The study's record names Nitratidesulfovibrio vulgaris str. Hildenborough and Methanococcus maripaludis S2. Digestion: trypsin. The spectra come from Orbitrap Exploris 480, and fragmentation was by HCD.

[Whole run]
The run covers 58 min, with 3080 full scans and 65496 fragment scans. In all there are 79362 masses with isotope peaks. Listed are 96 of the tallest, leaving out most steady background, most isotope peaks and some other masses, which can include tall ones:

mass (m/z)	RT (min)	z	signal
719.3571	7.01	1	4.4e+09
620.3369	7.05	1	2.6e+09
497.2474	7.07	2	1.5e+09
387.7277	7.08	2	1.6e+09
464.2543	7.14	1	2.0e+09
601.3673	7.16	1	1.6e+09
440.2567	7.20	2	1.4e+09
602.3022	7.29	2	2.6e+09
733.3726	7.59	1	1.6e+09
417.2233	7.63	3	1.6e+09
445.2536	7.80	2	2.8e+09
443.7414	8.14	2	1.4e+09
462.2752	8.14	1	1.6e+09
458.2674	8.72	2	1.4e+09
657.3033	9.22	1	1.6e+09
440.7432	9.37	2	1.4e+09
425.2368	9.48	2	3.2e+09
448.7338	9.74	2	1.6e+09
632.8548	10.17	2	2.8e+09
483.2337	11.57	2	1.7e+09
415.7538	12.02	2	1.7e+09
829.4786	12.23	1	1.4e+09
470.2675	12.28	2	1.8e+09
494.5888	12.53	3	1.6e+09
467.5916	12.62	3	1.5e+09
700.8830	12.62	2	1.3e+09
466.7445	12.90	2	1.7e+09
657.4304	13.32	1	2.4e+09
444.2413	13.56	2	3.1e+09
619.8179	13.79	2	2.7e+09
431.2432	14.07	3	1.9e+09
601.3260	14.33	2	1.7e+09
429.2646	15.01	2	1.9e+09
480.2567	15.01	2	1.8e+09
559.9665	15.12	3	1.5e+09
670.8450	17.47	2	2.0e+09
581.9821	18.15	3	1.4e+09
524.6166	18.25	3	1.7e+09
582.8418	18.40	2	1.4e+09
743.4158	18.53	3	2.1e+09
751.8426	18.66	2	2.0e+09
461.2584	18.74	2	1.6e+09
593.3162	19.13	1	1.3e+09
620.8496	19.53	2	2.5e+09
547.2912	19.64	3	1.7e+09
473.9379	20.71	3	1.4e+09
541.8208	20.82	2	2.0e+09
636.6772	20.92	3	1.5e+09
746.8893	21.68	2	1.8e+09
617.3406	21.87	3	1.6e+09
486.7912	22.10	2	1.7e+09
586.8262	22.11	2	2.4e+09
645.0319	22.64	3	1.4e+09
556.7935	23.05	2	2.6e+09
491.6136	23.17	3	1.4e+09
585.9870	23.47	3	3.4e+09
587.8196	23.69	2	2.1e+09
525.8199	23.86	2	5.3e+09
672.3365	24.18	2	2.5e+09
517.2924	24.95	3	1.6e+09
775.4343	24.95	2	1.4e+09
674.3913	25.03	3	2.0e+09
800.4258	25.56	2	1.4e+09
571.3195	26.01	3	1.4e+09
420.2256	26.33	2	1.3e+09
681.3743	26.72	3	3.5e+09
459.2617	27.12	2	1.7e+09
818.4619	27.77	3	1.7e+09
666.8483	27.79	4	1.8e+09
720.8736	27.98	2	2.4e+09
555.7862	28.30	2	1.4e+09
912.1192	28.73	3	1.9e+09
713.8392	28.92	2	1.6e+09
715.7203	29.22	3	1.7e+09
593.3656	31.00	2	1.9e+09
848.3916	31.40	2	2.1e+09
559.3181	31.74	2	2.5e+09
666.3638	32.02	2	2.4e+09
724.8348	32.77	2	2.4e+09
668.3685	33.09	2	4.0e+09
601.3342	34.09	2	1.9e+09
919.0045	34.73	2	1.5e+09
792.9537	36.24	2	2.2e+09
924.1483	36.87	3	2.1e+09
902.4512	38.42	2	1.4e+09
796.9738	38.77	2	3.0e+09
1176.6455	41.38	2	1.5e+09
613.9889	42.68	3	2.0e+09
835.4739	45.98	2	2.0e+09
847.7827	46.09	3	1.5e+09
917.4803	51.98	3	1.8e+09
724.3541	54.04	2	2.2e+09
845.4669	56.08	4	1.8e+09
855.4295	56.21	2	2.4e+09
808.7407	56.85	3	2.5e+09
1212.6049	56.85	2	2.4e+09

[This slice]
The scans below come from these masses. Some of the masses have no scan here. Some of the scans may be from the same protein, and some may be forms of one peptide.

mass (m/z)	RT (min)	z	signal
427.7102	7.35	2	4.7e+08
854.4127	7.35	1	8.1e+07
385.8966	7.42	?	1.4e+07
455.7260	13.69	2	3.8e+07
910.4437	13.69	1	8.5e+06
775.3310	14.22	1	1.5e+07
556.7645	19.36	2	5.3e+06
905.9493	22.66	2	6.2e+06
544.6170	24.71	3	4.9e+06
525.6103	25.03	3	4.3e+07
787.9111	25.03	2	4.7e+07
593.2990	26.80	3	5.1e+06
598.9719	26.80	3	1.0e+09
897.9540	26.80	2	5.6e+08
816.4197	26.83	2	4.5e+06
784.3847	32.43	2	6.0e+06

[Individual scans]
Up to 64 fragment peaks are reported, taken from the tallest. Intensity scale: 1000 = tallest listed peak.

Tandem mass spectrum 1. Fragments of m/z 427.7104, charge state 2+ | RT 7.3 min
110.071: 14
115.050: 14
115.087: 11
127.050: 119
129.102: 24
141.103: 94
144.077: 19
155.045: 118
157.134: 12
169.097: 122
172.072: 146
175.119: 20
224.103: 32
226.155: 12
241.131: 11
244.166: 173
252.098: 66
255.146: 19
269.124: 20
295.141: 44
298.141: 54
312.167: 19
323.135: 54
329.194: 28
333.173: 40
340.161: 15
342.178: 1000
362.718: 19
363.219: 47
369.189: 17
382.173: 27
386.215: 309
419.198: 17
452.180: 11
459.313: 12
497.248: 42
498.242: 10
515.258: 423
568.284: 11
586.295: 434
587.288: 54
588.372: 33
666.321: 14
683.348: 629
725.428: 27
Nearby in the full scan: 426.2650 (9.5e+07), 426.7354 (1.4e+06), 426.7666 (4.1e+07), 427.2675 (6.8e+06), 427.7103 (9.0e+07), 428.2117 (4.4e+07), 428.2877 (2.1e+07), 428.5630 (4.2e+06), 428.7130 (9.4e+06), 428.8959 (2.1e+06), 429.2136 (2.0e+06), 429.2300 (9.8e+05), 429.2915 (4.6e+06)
First choice: GNPAEGGPR
Confidence: near certain, 99%
From: Coenzyme F420 hydrogenase subunit alpha (fruA, Q6LXG9)
Matched peaks:
110.071: 14 <n/a>
115.050: 14 <internal GG>
115.087: 11 <n/a>
127.050: 119 <n/a>
129.102: 24 <n/a>
141.103: 94 <internal PA-CO>
144.077: 19 <a2>
155.045: 118 <b2-NH3>
157.134: 12 <n/a>
169.097: 122 <internal PA>
172.072: 146 <b2>
175.119: 20 <y1>
224.103: 32 <n/a>
226.155: 12 <n/a>
241.131: 11 <a3>
244.166: 173 <n/a>
252.098: 66 <b3-NH3>
255.146: 19 <y2-NH3>
269.124: 20 <b3>
295.141: 44 <n/a>
298.141: 54 <internal PAE>
312.167: 19 <y3-NH3>
323.135: 54 <b4-NH3>
329.194: 28 <y3>
333.173: 40 <y7-H2O 2+>
340.161: 15 <b4>
342.178: 1000 <y7 2+>
362.718: 19 <n/a>
363.219: 47 <n/a>
369.189: 17 <y4-NH3>
382.173: 27 <n/a>
386.215: 309 <y4>
419.198: 17 <prec-NH3 2+>
452.180: 11 <b5-NH3>
459.313: 12 <n/a>
497.248: 42 <y5-H2O>
498.242: 10 <n/a>
515.258: 423 <y5>
568.284: 11 <y6-H2O>
586.295: 434 <y6>
587.288: 54 <n/a>
588.372: 33 <n/a>
666.321: 14 <y7-NH3>
683.348: 629 <y7>
725.428: 27 <n/a>

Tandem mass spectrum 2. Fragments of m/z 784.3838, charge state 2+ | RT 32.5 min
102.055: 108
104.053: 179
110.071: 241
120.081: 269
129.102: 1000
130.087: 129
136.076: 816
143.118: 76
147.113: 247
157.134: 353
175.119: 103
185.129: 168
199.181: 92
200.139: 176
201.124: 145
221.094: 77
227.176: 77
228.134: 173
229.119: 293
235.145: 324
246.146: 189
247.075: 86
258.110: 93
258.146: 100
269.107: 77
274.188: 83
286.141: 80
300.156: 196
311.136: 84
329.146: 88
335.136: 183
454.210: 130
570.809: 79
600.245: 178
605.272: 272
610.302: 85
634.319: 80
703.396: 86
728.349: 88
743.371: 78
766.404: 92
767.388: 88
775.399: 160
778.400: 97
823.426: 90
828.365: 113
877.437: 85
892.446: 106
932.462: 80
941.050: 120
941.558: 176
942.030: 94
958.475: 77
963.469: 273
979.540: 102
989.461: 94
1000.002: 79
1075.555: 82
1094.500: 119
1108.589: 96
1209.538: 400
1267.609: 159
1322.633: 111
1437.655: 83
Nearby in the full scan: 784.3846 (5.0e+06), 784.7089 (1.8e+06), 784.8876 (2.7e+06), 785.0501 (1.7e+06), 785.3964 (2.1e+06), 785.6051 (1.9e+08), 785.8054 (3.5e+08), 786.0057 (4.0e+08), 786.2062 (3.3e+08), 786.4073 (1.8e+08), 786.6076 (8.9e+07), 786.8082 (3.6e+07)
First choice: YGNFKPAGGAMDLNL
Confidence: near certain, 99%
From: Coenzyme F420 hydrogenase subunit alpha (fruA, Q6LXG9)
Matched peaks:
102.055: 108 <n/a>
104.053: 179 <Imm-M>
110.071: 241 <n/a>
120.081: 269 <Imm-F>
129.102: 1000 <n/a>
130.087: 129 <n/a>
136.076: 816 <Imm-Y>
143.118: 76 <n/a>
147.113: 247 <n/a>
157.134: 353 <n/a>
175.119: 103 <n/a>
185.129: 168 <n/a>
199.181: 92 <n/a>
200.139: 176 <n/a>
201.124: 145 <n/a>
221.094: 77 <b2>
227.176: 77 <n/a>
228.134: 173 <y2-H2O>
229.119: 293 <y2-NH3>
235.145: 324 <n/a>
246.146: 189 <y2>
247.075: 86 <n/a>
258.110: 93 <n/a>
258.146: 100 <n/a>
269.107: 77 <n/a>
274.188: 83 <n/a>
286.141: 80 <n/a>
300.156: 196 <n/a>
311.136: 84 <n/a>
329.146: 88 <n/a>
335.136: 183 <b3>
454.210: 130 <n/a>
570.809: 79 <n/a>
600.245: 178 <n/a>
605.272: 272 <b12 2+>
610.302: 85 <b5>
634.319: 80 <n/a>
703.396: 86 <n/a>
728.349: 88 <n/a>
743.371: 78 <n/a>
766.404: 92 <n/a>
767.388: 88 <n/a>
775.399: 160 <n/a>
778.400: 97 <b7>
823.426: 90 <n/a>
828.365: 113 <n/a>
877.437: 85 <n/a>
892.446: 106 <b9>
932.462: 80 <n/a>
941.050: 120 <n/a>
941.558: 176 <n/a>
942.030: 94 <n/a>
958.475: 77 <y10>
963.469: 273 <b10>
979.540: 102 <n/a>
989.461: 94 <n/a>
1000.002: 79 <n/a>
1075.555: 82 <n/a>
1094.500: 119 <b11>
1108.589: 96 <n/a>
1209.538: 400 <b12>
1267.609: 159 <n/a>
1322.633: 111 <b13>
1437.655: 83 <n/a>

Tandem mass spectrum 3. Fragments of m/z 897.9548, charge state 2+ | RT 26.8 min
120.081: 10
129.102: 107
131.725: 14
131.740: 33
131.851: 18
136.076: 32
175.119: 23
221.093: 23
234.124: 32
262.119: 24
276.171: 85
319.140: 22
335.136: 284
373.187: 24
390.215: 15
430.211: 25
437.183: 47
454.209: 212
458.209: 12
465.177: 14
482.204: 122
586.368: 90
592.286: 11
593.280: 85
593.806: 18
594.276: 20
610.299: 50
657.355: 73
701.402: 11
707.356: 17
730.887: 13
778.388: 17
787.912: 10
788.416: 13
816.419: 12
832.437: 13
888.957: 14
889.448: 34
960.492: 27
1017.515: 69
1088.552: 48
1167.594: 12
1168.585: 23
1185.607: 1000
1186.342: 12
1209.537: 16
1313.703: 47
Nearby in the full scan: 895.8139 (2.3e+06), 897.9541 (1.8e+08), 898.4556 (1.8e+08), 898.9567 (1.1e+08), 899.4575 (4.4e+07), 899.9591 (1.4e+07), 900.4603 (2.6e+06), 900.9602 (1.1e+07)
Compared with scan 2, this peptide measures about 227.14 Da heavier. Recurring here: scan 2's b2, b3, b5, b7 and b12. Shifted by that mass: that scan's y10 to 1185.607 (y12 here).
First choice: YGNFKPAGGAMDLNLAR
Confidence: near certain, 99%
From: Coenzyme F420 hydrogenase subunit alpha (fruA, Q6LXG9)
Matched peaks:
120.081: 10 <Imm-F>
129.102: 107 <n/a>
131.725: 14 <n/a>
131.740: 33 <n/a>
131.851: 18 <n/a>
136.076: 32 <Imm-Y>
175.119: 23 <y1>
221.093: 23 <b2>
234.124: 32 <internal NF-CO>
262.119: 24 <internal NF>
276.171: 85 <internal FK>
319.140: 22 <internal GNF>
335.136: 284 <b3>
373.187: 24 <n/a>
390.215: 15 <internal NFK>
430.211: 25 <n/a>
437.183: 47 <n/a>
454.209: 212 <a4>
458.209: 12 <n/a>
465.177: 14 <b4-NH3>
482.204: 122 <b4>
586.368: 90 <y5>
592.286: 11 <b5-H2O>
593.280: 85 <n/a>
593.806: 18 <n/a>
594.276: 20 <n/a>
610.299: 50 <b5>
657.355: 73 <y13 2+>
701.402: 11 <y6>
707.356: 17 <b6>
730.887: 13 <y14 2+>
778.388: 17 <b7>
787.912: 10 <y15 2+>
788.416: 13 <y15 2+ isotope>
816.419: 12 <y16 2+>
832.437: 13 <y7>
888.957: 14 <n/a>
889.448: 34 <prec-NH3 2+>
960.492: 27 <y9>
1017.515: 69 <y10>
1088.552: 48 <y11>
1167.594: 12 <y12-H2O>
1168.585: 23 <y12-NH3>
1185.607: 1000 <y12>
1186.342: 12 <n/a>
1209.537: 16 <b12>
1313.703: 47 <y13>

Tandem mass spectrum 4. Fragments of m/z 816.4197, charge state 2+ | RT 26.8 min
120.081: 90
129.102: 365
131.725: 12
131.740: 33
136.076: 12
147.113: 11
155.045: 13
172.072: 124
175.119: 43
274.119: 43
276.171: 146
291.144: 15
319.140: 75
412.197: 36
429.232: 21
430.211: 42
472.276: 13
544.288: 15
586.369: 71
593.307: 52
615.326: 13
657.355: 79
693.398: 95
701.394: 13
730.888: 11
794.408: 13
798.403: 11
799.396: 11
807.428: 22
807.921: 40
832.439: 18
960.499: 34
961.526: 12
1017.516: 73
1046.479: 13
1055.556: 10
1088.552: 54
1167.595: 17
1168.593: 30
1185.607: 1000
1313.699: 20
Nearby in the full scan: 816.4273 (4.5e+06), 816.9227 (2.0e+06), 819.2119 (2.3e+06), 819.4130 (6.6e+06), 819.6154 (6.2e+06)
Against scan 3, this peptide measures about 163.07 Da lighter. The peaks in common include that scan's y7, y9, y10, y11, y12, y13, y13 2+ and y14 2+. Moved by the same mass: scan 3's b4 to 319.140 (b3 here), b6 to 544.288 (b5 here), b7 to 615.326 (b6 here), b12 to 1046.479 (b11 here).
First choice: GNFKPAGGAMDLNLAR
Confidence: near certain, 99%
From: Coenzyme F420 hydrogenase subunit alpha (fruA, Q6LXG9)
Matched peaks:
120.081: 90 <Imm-F>
129.102: 365 <n/a>
131.725: 12 <n/a>
131.740: 33 <n/a>
136.076: 12 <n/a>
147.113: 11 <n/a>
155.045: 13 <b2-NH3>
172.072: 124 <b2>
175.119: 43 <y1>
274.119: 43 <n/a>
276.171: 146 <internal FK>
291.144: 15 <a3>
319.140: 75 <b3>
412.197: 36 <n/a>
429.232: 21 <n/a>
430.211: 42 <b4-NH3>
472.276: 13 <n/a>
544.288: 15 <b5>
586.369: 71 <y5>
593.307: 52 <y12 2+>
615.326: 13 <b6>
657.355: 79 <y13 2+>
693.398: 95 <n/a>
701.394: 13 <y6>
730.888: 11 <y14 2+>
794.408: 13 <n/a>
798.403: 11 <n/a>
799.396: 11 <n/a>
807.428: 22 <n/a>
807.921: 40 <n/a>
832.439: 18 <y7>
960.499: 34 <y9>
961.526: 12 <n/a>
1017.516: 73 <y10>
1046.479: 13 <b11>
1055.556: 10 <n/a>
1088.552: 54 <y11>
1167.595: 17 <y12-H2O>
1168.593: 30 <n/a>
1185.607: 1000 <y12>
1313.699: 20 <y13>

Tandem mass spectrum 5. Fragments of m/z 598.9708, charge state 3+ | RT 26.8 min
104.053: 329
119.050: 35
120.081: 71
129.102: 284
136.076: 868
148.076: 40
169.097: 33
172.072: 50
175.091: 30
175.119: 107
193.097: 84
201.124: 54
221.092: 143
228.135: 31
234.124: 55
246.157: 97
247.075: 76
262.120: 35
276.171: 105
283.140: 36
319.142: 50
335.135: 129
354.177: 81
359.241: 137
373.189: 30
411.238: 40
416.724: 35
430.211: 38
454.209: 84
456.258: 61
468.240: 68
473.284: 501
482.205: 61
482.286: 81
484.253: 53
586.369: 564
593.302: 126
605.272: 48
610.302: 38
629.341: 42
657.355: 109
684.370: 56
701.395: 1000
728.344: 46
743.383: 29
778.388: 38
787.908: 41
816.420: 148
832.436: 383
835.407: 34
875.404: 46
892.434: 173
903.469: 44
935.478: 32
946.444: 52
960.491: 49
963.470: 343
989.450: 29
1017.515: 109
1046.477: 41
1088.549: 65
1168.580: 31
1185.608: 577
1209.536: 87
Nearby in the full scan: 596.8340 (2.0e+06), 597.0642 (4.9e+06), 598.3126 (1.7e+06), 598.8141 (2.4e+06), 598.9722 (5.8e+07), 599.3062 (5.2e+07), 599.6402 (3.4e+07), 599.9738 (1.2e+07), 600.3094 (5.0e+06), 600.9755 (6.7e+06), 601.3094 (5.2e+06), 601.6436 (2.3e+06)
The same neutral mass as scan 3, in a different charge state and at about the same time. Shared peaks include scan 3's y7, y9, y10, y11, y12, y13 2+, y15 2+ and y16 2+.
First choice: YGNFKPAGGAMDLNLAR
Confidence: near certain, 99%
From: Coenzyme F420 hydrogenase subunit alpha (fruA, Q6LXG9)
Matched peaks:
104.053: 329 <Imm-M>
119.050: 35 <n/a>
120.081: 71 <Imm-F>
129.102: 284 <n/a>
136.076: 868 <Imm-Y>
148.076: 40 <n/a>
169.097: 33 <internal PA>
172.072: 50 <internal GN>
175.091: 30 <n/a>
175.119: 107 <y1>
193.097: 84 <a2>
201.124: 54 <n/a>
221.092: 143 <b2>
228.135: 31 <internal LN>
234.124: 55 <internal NF-CO>
246.157: 97 <y2>
247.075: 76 <internal MD>
262.120: 35 <internal NF>
276.171: 105 <internal FK>
283.140: 36 <internal PAGG>
319.142: 50 <internal GNF>
335.135: 129 <b3>
354.177: 81 <b6 2+>
359.241: 137 <y3>
373.189: 30 <n/a>
411.238: 40 <n/a>
416.724: 35 <y7 2+>
430.211: 38 <n/a>
454.209: 84 <a4>
456.258: 61 <y4-NH3>
468.240: 68 <n/a>
473.284: 501 <y4>
482.205: 61 <b4>
482.286: 81 <n/a>
484.253: 53 <n/a>
586.369: 564 <y5>
593.302: 126 <y12 2+>
605.272: 48 <b12 2+>
610.302: 38 <b5>
629.341: 42 <n/a>
657.355: 109 <y13 2+>
684.370: 56 <y6-NH3>
701.395: 1000 <y6>
728.344: 46 <n/a>
743.383: 29 <n/a>
778.388: 38 <b7>
787.908: 41 <y15 2+>
816.420: 148 <y16 2+>
832.436: 383 <y7>
835.407: 34 <b8>
875.404: 46 <b9-NH3>
892.434: 173 <b9>
903.469: 44 <y8>
935.478: 32 <a10>
946.444: 52 <b10-NH3>
960.491: 49 <y9>
963.470: 343 <b10>
989.450: 29 <n/a>
1017.515: 109 <y10>
1046.477: 41 <n/a>
1088.549: 65 <y11>
1168.580: 31 <y12-NH3>
1185.608: 577 <y12>
1209.536: 87 <b12>

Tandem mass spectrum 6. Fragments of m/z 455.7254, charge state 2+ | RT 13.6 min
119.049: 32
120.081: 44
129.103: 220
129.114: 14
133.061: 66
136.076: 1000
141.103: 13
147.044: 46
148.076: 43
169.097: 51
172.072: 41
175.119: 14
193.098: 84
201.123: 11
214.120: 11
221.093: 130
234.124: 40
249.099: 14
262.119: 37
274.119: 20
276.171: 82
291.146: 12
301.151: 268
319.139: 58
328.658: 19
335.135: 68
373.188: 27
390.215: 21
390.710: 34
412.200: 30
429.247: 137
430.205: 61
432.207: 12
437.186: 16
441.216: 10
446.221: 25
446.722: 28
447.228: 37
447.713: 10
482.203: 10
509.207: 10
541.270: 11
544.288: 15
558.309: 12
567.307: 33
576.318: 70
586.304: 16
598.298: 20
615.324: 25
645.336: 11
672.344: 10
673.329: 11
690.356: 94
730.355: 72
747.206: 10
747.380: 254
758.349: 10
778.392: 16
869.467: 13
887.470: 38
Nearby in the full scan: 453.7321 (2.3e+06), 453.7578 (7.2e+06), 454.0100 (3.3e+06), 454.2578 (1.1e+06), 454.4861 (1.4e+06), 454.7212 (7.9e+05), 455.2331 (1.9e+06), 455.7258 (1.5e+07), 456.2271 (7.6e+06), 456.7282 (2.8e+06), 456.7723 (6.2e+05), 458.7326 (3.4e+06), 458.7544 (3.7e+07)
Relative to scan 2, the neutral mass is about 657.32 Da lighter. Recurring here: scan 2's b2, b3 and b7. Moved by the same mass: that scan's y10 to 301.151 (y4 here).
First choice: YGNFKPAGG
Confidence: near certain, 99%
From: Coenzyme F420 hydrogenase subunit alpha (fruA, Q6LXG9)
Matched peaks:
119.049: 32 <n/a>
120.081: 44 <Imm-F>
129.103: 220 <n/a>
129.114: 14 <n/a>
133.061: 66 <y2>
136.076: 1000 <Imm-Y>
141.103: 13 <internal PA-CO>
147.044: 46 <n/a>
148.076: 43 <n/a>
169.097: 51 <internal PA>
172.072: 41 <internal GN>
175.119: 14 <n/a>
193.098: 84 <a2>
201.123: 11 <n/a>
214.120: 11 <n/a>
221.093: 130 <b2>
234.124: 40 <internal NF-CO>
249.099: 14 <n/a>
262.119: 37 <internal NF>
274.119: 20 <n/a>
276.171: 82 <internal FK>
291.146: 12 <n/a>
301.151: 268 <y4>
319.139: 58 <internal GNF>
328.658: 19 <n/a>
335.135: 68 <b3>
373.188: 27 <n/a>
390.215: 21 <internal NFK>
390.710: 34 <n/a>
412.200: 30 <n/a>
429.247: 137 <y5>
430.205: 61 <n/a>
432.207: 12 <n/a>
437.186: 16 <n/a>
441.216: 10 <n/a>
446.221: 25 <n/a>
446.722: 28 <prec-H2O 2+>
447.228: 37 <n/a>
447.713: 10 <n/a>
482.203: 10 <b4>
509.207: 10 <n/a>
541.270: 11 <n/a>
544.288: 15 <n/a>
558.309: 12 <n/a>
567.307: 33 <n/a>
576.318: 70 <y6>
586.304: 16 <n/a>
598.298: 20 <n/a>
615.324: 25 <n/a>
645.336: 11 <n/a>
672.344: 10 <n/a>
673.329: 11 <y7-NH3>
690.356: 94 <y7>
730.355: 72 <y8-NH3>
747.206: 10 <n/a>
747.380: 254 <y8>
758.349: 10 <n/a>
778.392: 16 <b7>
869.467: 13 <n/a>
887.470: 38 <n/a>

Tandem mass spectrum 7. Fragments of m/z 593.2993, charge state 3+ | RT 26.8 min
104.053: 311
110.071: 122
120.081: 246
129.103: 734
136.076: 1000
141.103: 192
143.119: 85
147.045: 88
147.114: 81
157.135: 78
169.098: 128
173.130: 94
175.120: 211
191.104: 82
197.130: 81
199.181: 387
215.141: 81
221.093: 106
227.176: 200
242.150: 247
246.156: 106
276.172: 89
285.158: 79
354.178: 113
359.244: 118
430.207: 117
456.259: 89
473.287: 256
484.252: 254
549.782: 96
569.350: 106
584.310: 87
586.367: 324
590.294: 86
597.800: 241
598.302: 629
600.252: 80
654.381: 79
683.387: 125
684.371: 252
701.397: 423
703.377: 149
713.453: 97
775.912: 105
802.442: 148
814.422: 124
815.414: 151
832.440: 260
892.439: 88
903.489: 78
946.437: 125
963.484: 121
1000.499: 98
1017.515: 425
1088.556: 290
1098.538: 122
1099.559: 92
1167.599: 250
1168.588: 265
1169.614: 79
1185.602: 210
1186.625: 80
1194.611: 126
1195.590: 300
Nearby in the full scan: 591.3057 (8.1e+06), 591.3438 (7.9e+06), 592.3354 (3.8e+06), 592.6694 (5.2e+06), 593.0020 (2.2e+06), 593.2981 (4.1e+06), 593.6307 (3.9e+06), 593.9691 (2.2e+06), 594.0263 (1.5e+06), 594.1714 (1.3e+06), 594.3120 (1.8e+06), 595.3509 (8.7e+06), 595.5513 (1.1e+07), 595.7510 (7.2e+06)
Relative to scan 5, this peptide measures about 17.01 Da lighter. Shared peaks include that scan's y4, y5, y6, y7, y8, y10, y11 and y12. Moved by the same mass: that scan's b10 to 946.437.
First choice: YGN(-nh3)FKPAGGAMDLNLAR
Confidence: likely, 70%
Next best: none of these - long shot, 30%
From: Coenzyme F420 hydrogenase subunit alpha (fruA, Q6LXG9), if the peptide is right
Matched peaks:
104.053: 311 <Imm-M>
110.071: 122 <n/a>
120.081: 246 <Imm-F>
129.103: 734 <n/a>
136.076: 1000 <Imm-Y>
141.103: 192 <internal PA-CO>
143.119: 85 <n/a>
147.045: 88 <n/a>
147.114: 81 <n/a>
157.135: 78 <n/a>
169.098: 128 <internal PA>
173.130: 94 <n/a>
175.120: 211 <y1>
191.104: 82 <n/a>
197.130: 81 <n/a>
199.181: 387 <n/a>
215.141: 81 <n/a>
221.093: 106 <b2>
227.176: 200 <n/a>
242.150: 247 <n/a>
246.156: 106 <y2>
276.172: 89 <internal FK>
285.158: 79 <n/a>
354.178: 113 <internal PAGGA>
359.244: 118 <y3>
430.207: 117 <internal GN(-nh3)FK>
456.259: 89 <y4-NH3>
473.287: 256 <y4>
484.252: 254 <n/a>
549.782: 96 <n/a>
569.350: 106 <y5-NH3>
584.310: 87 <y12-H2O 2+>
586.367: 324 <y5>
590.294: 86 <n/a>
597.800: 241 <n/a>
598.302: 629 <n/a>
600.252: 80 <n/a>
654.381: 79 <n/a>
683.387: 125 <y6-H2O>
684.371: 252 <y6-NH3>
701.397: 423 <y6>
703.377: 149 <n/a>
713.453: 97 <n/a>
775.912: 105 <n/a>
802.442: 148 <n/a>
814.422: 124 <y7-H2O>
815.414: 151 <y7-NH3>
832.440: 260 <y7>
892.439: 88 <n/a>
903.489: 78 <y8>
946.437: 125 <b10>
963.484: 121 <n/a>
1000.499: 98 <y10-NH3>
1017.515: 425 <y10>
1088.556: 290 <y11>
1098.538: 122 <n/a>
1099.559: 92 <n/a>
1167.599: 250 <y12-H2O>
1168.588: 265 <y12-NH3>
1169.614: 79 <n/a>
1185.602: 210 <y12>
1186.625: 80 <n/a>
1194.611: 126 <n/a>
1195.590: 300 <n/a>

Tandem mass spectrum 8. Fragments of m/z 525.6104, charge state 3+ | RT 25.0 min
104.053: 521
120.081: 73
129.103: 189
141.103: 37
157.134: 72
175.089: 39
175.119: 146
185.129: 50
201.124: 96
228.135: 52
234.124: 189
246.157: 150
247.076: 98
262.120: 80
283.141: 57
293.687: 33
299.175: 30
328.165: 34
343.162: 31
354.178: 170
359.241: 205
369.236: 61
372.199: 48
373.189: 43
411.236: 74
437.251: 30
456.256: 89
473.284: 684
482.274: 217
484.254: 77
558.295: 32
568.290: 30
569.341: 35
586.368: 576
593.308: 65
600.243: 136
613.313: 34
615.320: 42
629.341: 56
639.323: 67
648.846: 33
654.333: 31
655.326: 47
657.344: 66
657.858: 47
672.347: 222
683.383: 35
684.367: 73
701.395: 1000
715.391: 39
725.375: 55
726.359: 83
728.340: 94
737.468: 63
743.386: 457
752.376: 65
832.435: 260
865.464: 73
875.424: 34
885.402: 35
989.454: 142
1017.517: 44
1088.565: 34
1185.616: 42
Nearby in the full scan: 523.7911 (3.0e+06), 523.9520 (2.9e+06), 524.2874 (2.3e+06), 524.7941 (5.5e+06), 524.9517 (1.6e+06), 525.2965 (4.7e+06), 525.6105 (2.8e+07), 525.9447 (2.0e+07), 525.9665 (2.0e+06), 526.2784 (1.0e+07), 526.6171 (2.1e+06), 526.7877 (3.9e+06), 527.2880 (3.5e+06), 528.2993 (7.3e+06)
Compared with scan 4, this peptide measures about 57.02 Da lighter. Shared peaks include scan 4's y1, y5, y6, y7, y10, y12 and y12 2+. Shifted by that mass: scan 4's b3 to 262.120 (b2 here), b11 to 989.454 (b10 here).
First choice: NFKPAGGAMDLNLAR
Confidence: near certain, 99%
From: Coenzyme F420 hydrogenase subunit alpha (fruA, Q6LXG9)
Matched peaks:
104.053: 521 <Imm-M>
120.081: 73 <Imm-F>
129.103: 189 <n/a>
141.103: 37 <n/a>
157.134: 72 <internal LA-CO>
175.089: 39 <n/a>
175.119: 146 <y1>
185.129: 50 <internal LA>
201.124: 96 <n/a>
228.135: 52 <internal LN>
234.124: 189 <a2>
246.157: 150 <y2>
247.076: 98 <internal MD>
262.120: 80 <b2>
283.141: 57 <internal PAGG>
293.687: 33 <y5 2+>
299.175: 30 <n/a>
328.165: 34 <b7-NH3 2+>
343.162: 31 <internal DLN>
354.178: 170 <internal PAGGA>
359.241: 205 <y3>
369.236: 61 <n/a>
372.199: 48 <b8 2+>
373.189: 43 <b3-NH3>
411.236: 74 <n/a>
437.251: 30 <n/a>
456.256: 89 <y4-NH3>
473.284: 684 <y4>
482.274: 217 <n/a>
484.254: 77 <n/a>
558.295: 32 <n/a>
568.290: 30 <n/a>
569.341: 35 <y5-NH3>
586.368: 576 <y5>
593.308: 65 <y12 2+>
600.243: 136 <n/a>
613.313: 34 <n/a>
615.320: 42 <b6>
629.341: 56 <n/a>
639.323: 67 <n/a>
648.846: 33 <y13-NH3 2+>
654.333: 31 <b7-H2O>
655.326: 47 <b7-NH3>
657.344: 66 <n/a>
657.858: 47 <n/a>
672.347: 222 <b7>
683.383: 35 <y6-H2O>
684.367: 73 <y6-NH3>
701.395: 1000 <y6>
715.391: 39 <a8>
725.375: 55 <b8-H2O>
726.359: 83 <b8-NH3>
728.340: 94 <n/a>
737.468: 63 <n/a>
743.386: 457 <b8>
752.376: 65 <n/a>
832.435: 260 <y7>
865.464: 73 <n/a>
875.424: 34 <n/a>
885.402: 35 <n/a>
989.454: 142 <b10>
1017.517: 44 <y10>
1088.565: 34 <n/a>
1185.616: 42 <y12>

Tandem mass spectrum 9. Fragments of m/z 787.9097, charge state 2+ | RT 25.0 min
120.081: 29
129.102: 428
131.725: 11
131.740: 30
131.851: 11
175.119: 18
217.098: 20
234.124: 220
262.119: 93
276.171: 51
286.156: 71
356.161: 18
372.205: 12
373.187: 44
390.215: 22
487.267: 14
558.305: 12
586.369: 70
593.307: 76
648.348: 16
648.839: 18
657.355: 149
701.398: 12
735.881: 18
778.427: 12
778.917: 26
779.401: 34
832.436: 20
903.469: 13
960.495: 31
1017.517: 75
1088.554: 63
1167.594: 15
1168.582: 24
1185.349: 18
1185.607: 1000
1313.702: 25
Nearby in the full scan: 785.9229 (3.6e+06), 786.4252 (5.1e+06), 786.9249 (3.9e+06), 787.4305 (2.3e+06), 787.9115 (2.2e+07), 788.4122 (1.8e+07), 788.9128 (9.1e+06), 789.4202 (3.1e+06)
Same neutral mass as scan 8, in a different charge state and at about the same time. Recurring here: that scan's b2, y1, y5, y6, y7, y10, y12 and y12 2+.
First choice: NFKPAGGAMDLNLAR
Confidence: near certain, 99%
From: Coenzyme F420 hydrogenase subunit alpha (fruA, Q6LXG9)
Matched peaks:
120.081: 29 <Imm-F>
129.102: 428 <n/a>
131.725: 11 <n/a>
131.740: 30 <n/a>
131.851: 11 <n/a>
175.119: 18 <y1>
217.098: 20 <n/a>
234.124: 220 <a2>
262.119: 93 <b2>
276.171: 51 <internal FK>
286.156: 71 <n/a>
356.161: 18 <n/a>
372.205: 12 <b3-H2O>
373.187: 44 <b3-NH3>
390.215: 22 <b3>
487.267: 14 <b4>
558.305: 12 <b5>
586.369: 70 <y5>
593.307: 76 <y12 2+>
648.348: 16 <y13-H2O 2+>
648.839: 18 <y13-NH3 2+>
657.355: 149 <y13 2+>
701.398: 12 <y6>
735.881: 18 <n/a>
778.427: 12 <n/a>
778.917: 26 <n/a>
779.401: 34 <prec-NH3 2+>
832.436: 20 <y7>
903.469: 13 <y8>
960.495: 31 <y9>
1017.517: 75 <y10>
1088.554: 63 <y11>
1167.594: 15 <y12-H2O>
1168.582: 24 <y12-NH3>
1185.349: 18 <n/a>
1185.607: 1000 <y12>
1313.702: 25 <y13>

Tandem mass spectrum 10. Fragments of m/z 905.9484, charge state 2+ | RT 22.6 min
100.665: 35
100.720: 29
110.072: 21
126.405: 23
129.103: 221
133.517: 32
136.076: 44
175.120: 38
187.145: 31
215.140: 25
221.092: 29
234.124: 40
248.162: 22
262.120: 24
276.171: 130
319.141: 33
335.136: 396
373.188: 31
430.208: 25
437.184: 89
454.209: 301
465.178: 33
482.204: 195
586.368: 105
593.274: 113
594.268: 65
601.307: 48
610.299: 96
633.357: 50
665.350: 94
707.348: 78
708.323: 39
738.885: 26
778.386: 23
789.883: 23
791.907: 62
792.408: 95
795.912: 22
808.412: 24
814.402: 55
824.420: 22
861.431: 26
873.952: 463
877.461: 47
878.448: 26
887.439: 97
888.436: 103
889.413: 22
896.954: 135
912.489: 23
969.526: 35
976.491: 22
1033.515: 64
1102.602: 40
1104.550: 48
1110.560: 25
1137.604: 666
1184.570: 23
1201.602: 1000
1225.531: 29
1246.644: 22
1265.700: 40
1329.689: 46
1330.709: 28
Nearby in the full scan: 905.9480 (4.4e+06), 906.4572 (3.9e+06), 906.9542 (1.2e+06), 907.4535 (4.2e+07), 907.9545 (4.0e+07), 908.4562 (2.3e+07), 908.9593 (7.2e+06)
Compared with scan 3, the neutral mass is about 15.99 Da heavier. Recurring here: that scan's b2, b3, b4, b5, b6, b7, y1 and y5. Shifted by that mass: that scan's b12 to 1225.531, y9 to 976.491, y10 to 1033.515, y11 to 1104.550, y12 to 1201.602.
First choice: YGNFKPAGGAM(ox)DLNLAR
Confidence: near certain, 99%
From: Coenzyme F420 hydrogenase subunit alpha (fruA, Q6LXG9)
Matched peaks:
100.665: 35 <n/a>
100.720: 29 <n/a>
110.072: 21 <n/a>
126.405: 23 <n/a>
129.103: 221 <n/a>
133.517: 32 <n/a>
136.076: 44 <Imm-Y>
175.120: 38 <y1>
187.145: 31 <n/a>
215.140: 25 <n/a>
221.092: 29 <b2>
234.124: 40 <internal NF-CO>
248.162: 22 <n/a>
262.120: 24 <internal NF>
276.171: 130 <internal FK>
319.141: 33 <internal GNF>
335.136: 396 <b3>
373.188: 31 <n/a>
430.208: 25 <n/a>
437.184: 89 <n/a>
454.209: 301 <a4>
465.178: 33 <b4-NH3>
482.204: 195 <b4>
586.368: 105 <y5>
593.274: 113 <b5-NH3>
594.268: 65 <n/a>
601.307: 48 <y12 2+>
610.299: 96 <b5>
633.357: 50 <n/a>
665.350: 94 <y13 2+>
707.348: 78 <b6>
708.323: 39 <n/a>
738.885: 26 <y14 2+>
778.386: 23 <b7>
789.883: 23 <n/a>
791.907: 62 <n/a>
792.408: 95 <n/a>
795.912: 22 <y15 2+>
808.412: 24 <n/a>
814.402: 55 <n/a>
824.420: 22 <y16 2+>
861.431: 26 <n/a>
873.952: 463 <prec-CH4SO 2+>
877.461: 47 <n/a>
878.448: 26 <n/a>
887.439: 97 <n/a>
888.436: 103 <n/a>
889.413: 22 <n/a>
896.954: 135 <prec-H2O 2+>
912.489: 23 <y9-CH4SO>
969.526: 35 <n/a>
976.491: 22 <y9>
1033.515: 64 <y10>
1102.602: 40 <n/a>
1104.550: 48 <y11>
1110.560: 25 <n/a>
1137.604: 666 <y12-CH4SO>
1184.570: 23 <y12-NH3>
1201.602: 1000 <y12>
1225.531: 29 <b12>
1246.644: 22 <n/a>
1265.700: 40 <y13-CH4SO>
1329.689: 46 <y13>
1330.709: 28 <n/a>

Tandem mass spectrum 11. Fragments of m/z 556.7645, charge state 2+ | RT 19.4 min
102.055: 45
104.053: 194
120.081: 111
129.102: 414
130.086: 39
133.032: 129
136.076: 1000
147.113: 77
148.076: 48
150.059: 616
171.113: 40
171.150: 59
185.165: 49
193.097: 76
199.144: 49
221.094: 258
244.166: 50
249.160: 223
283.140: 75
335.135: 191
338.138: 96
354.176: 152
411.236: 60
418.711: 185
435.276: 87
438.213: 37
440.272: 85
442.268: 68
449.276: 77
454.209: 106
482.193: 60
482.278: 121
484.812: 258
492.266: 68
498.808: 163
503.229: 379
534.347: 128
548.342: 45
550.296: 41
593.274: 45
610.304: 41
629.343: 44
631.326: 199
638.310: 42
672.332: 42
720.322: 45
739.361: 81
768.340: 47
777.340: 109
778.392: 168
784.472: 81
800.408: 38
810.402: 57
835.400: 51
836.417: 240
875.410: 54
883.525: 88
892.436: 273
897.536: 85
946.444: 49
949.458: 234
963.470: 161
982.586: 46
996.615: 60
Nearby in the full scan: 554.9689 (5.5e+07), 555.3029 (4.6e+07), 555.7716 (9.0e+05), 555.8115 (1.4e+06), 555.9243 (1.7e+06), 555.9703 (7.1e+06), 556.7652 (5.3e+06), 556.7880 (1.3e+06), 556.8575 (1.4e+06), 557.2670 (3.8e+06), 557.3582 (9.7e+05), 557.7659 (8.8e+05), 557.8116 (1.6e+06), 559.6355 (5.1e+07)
Relative to scan 6, this peptide measures about 202.08 Da heavier. Shared peaks include that scan's b2, b3 and b7. Shifted by that mass: scan 6's y4 to 503.229 (y6 here), y5 to 631.326 (y7 here), y8 to 949.458 (y10 here).
First choice: YGNFKPAGGAM
Confidence: near certain, 99%
From: Coenzyme F420 hydrogenase subunit alpha (fruA, Q6LXG9)
Matched peaks:
102.055: 45 <n/a>
104.053: 194 <Imm-M>
120.081: 111 <Imm-F>
129.102: 414 <n/a>
130.086: 39 <n/a>
133.032: 129 <n/a>
136.076: 1000 <Imm-Y>
147.113: 77 <n/a>
148.076: 48 <n/a>
150.059: 616 <y1>
171.113: 40 <n/a>
171.150: 59 <n/a>
185.165: 49 <n/a>
193.097: 76 <a2>
199.144: 49 <n/a>
221.094: 258 <b2>
244.166: 50 <n/a>
249.160: 223 <n/a>
283.140: 75 <internal PAGG>
335.135: 191 <b3>
338.138: 96 <n/a>
354.176: 152 <b6 2+>
411.236: 60 <n/a>
418.711: 185 <n/a>
435.276: 87 <n/a>
438.213: 37 <b9-NH3 2+>
440.272: 85 <n/a>
442.268: 68 <n/a>
449.276: 77 <n/a>
454.209: 106 <n/a>
482.193: 60 <n/a>
482.278: 121 <n/a>
484.812: 258 <n/a>
492.266: 68 <n/a>
498.808: 163 <n/a>
503.229: 379 <y6>
534.347: 128 <n/a>
548.342: 45 <n/a>
550.296: 41 <n/a>
593.274: 45 <b5-NH3>
610.304: 41 <b5>
629.343: 44 <n/a>
631.326: 199 <y7>
638.310: 42 <n/a>
672.332: 42 <n/a>
720.322: 45 <n/a>
739.361: 81 <n/a>
768.340: 47 <n/a>
777.340: 109 <n/a>
778.392: 168 <b7>
784.472: 81 <n/a>
800.408: 38 <n/a>
810.402: 57 <n/a>
835.400: 51 <b8>
836.417: 240 <n/a>
875.410: 54 <b9-NH3>
883.525: 88 <n/a>
892.436: 273 <b9>
897.536: 85 <n/a>
946.444: 49 <b10-NH3>
949.458: 234 <y10>
963.470: 161 <b10>
982.586: 46 <n/a>
996.615: 60 <n/a>

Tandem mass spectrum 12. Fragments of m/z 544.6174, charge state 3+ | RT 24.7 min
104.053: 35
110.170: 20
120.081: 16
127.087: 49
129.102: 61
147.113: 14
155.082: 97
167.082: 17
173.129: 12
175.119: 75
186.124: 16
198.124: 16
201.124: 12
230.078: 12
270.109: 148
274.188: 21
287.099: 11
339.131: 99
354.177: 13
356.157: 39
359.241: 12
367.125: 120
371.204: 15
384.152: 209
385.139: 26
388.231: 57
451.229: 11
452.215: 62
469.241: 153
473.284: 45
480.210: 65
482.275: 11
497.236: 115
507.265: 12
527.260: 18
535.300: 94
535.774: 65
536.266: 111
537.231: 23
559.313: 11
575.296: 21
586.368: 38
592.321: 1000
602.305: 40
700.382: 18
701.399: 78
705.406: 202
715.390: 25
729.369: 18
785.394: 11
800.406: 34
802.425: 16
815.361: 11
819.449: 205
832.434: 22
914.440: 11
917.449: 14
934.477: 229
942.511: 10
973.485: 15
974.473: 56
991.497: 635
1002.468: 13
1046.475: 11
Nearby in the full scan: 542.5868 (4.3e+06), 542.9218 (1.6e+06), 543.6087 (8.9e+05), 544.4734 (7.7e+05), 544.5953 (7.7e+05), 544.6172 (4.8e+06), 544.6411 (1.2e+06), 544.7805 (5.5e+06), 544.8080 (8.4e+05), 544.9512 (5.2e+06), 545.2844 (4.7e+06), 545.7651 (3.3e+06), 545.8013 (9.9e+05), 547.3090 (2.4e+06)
Same neutral mass as scan 4, in a different charge state, but 2 min earlier. Shared peaks include that scan's b11, y1, y5, y6 and y7.
First choice: GNFKPAGGAMDLNLAR
Confidence: very likely, 90%
From: Coenzyme F420 hydrogenase subunit alpha (fruA, Q6LXG9)
Matched peaks:
104.053: 35 <Imm-M>
110.170: 20 <n/a>
120.081: 16 <Imm-F>
127.087: 49 <n/a>
129.102: 61 <n/a>
147.113: 14 <n/a>
155.082: 97 <n/a>
167.082: 17 <n/a>
173.129: 12 <n/a>
175.119: 75 <y1>
186.124: 16 <n/a>
198.124: 16 <n/a>
201.124: 12 <n/a>
230.078: 12 <n/a>
270.109: 148 <n/a>
274.188: 21 <n/a>
287.099: 11 <n/a>
339.131: 99 <n/a>
354.177: 13 <n/a>
356.157: 39 <n/a>
359.241: 12 <y3>
367.125: 120 <n/a>
371.204: 15 <n/a>
384.152: 209 <n/a>
385.139: 26 <n/a>
388.231: 57 <n/a>
451.229: 11 <n/a>
452.215: 62 <n/a>
469.241: 153 <n/a>
473.284: 45 <y4>
480.210: 65 <n/a>
482.275: 11 <n/a>
497.236: 115 <n/a>
507.265: 12 <n/a>
527.260: 18 <b5-NH3>
535.300: 94 <n/a>
535.774: 65 <y11-H2O 2+>
536.266: 111 <y11-NH3 2+>
537.231: 23 <n/a>
559.313: 11 <n/a>
575.296: 21 <n/a>
586.368: 38 <y5>
592.321: 1000 <n/a>
602.305: 40 <n/a>
700.382: 18 <n/a>
701.399: 78 <y6>
705.406: 202 <n/a>
715.390: 25 <n/a>
729.369: 18 <b8>
785.394: 11 <n/a>
800.406: 34 <b9>
802.425: 16 <n/a>
815.361: 11 <n/a>
819.449: 205 <n/a>
832.434: 22 <y7>
914.440: 11 <n/a>
917.449: 14 <n/a>
934.477: 229 <n/a>
942.511: 10 <n/a>
973.485: 15 <n/a>
974.473: 56 <n/a>
991.497: 635 <n/a>
1002.468: 13 <n/a>
1046.475: 11 <b11>

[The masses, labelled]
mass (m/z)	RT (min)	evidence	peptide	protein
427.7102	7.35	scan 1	GNPAEGGPR	fruA
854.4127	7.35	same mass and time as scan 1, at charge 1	GNPAEGGPR	fruA
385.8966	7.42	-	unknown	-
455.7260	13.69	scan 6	YGNFKPAGG	fruA
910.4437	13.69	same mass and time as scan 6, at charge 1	YGNFKPAGG	fruA
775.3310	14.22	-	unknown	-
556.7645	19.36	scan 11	YGNFKPAGGAM	fruA
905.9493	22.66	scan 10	YGNFKPAGGAM(ox)DLNLAR	fruA
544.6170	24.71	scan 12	GNFKPAGGAMDLNLAR	fruA
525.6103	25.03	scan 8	NFKPAGGAMDLNLAR	fruA
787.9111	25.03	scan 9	NFKPAGGAMDLNLAR	fruA
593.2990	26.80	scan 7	YGN(-nh3)FKPAGGAMDLNLAR (uncertain)	fruA, if the peptide is right
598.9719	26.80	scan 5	YGNFKPAGGAMDLNLAR	fruA
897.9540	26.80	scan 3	YGNFKPAGGAMDLNLAR	fruA
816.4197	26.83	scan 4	GNFKPAGGAMDLNLAR	fruA
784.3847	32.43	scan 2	YGNFKPAGGAMDLNL	fruA

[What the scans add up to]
- Scans 1, 2, 3, 4, 5, 6, 8, 9, 10, 11 and 12: 7 peptides of Coenzyme F420 hydrogenase subunit alpha (fruA, Q6LXG9). These scans cover residues 262-270 and 276-292 of its 414 residues. Scan 7 may belong here too.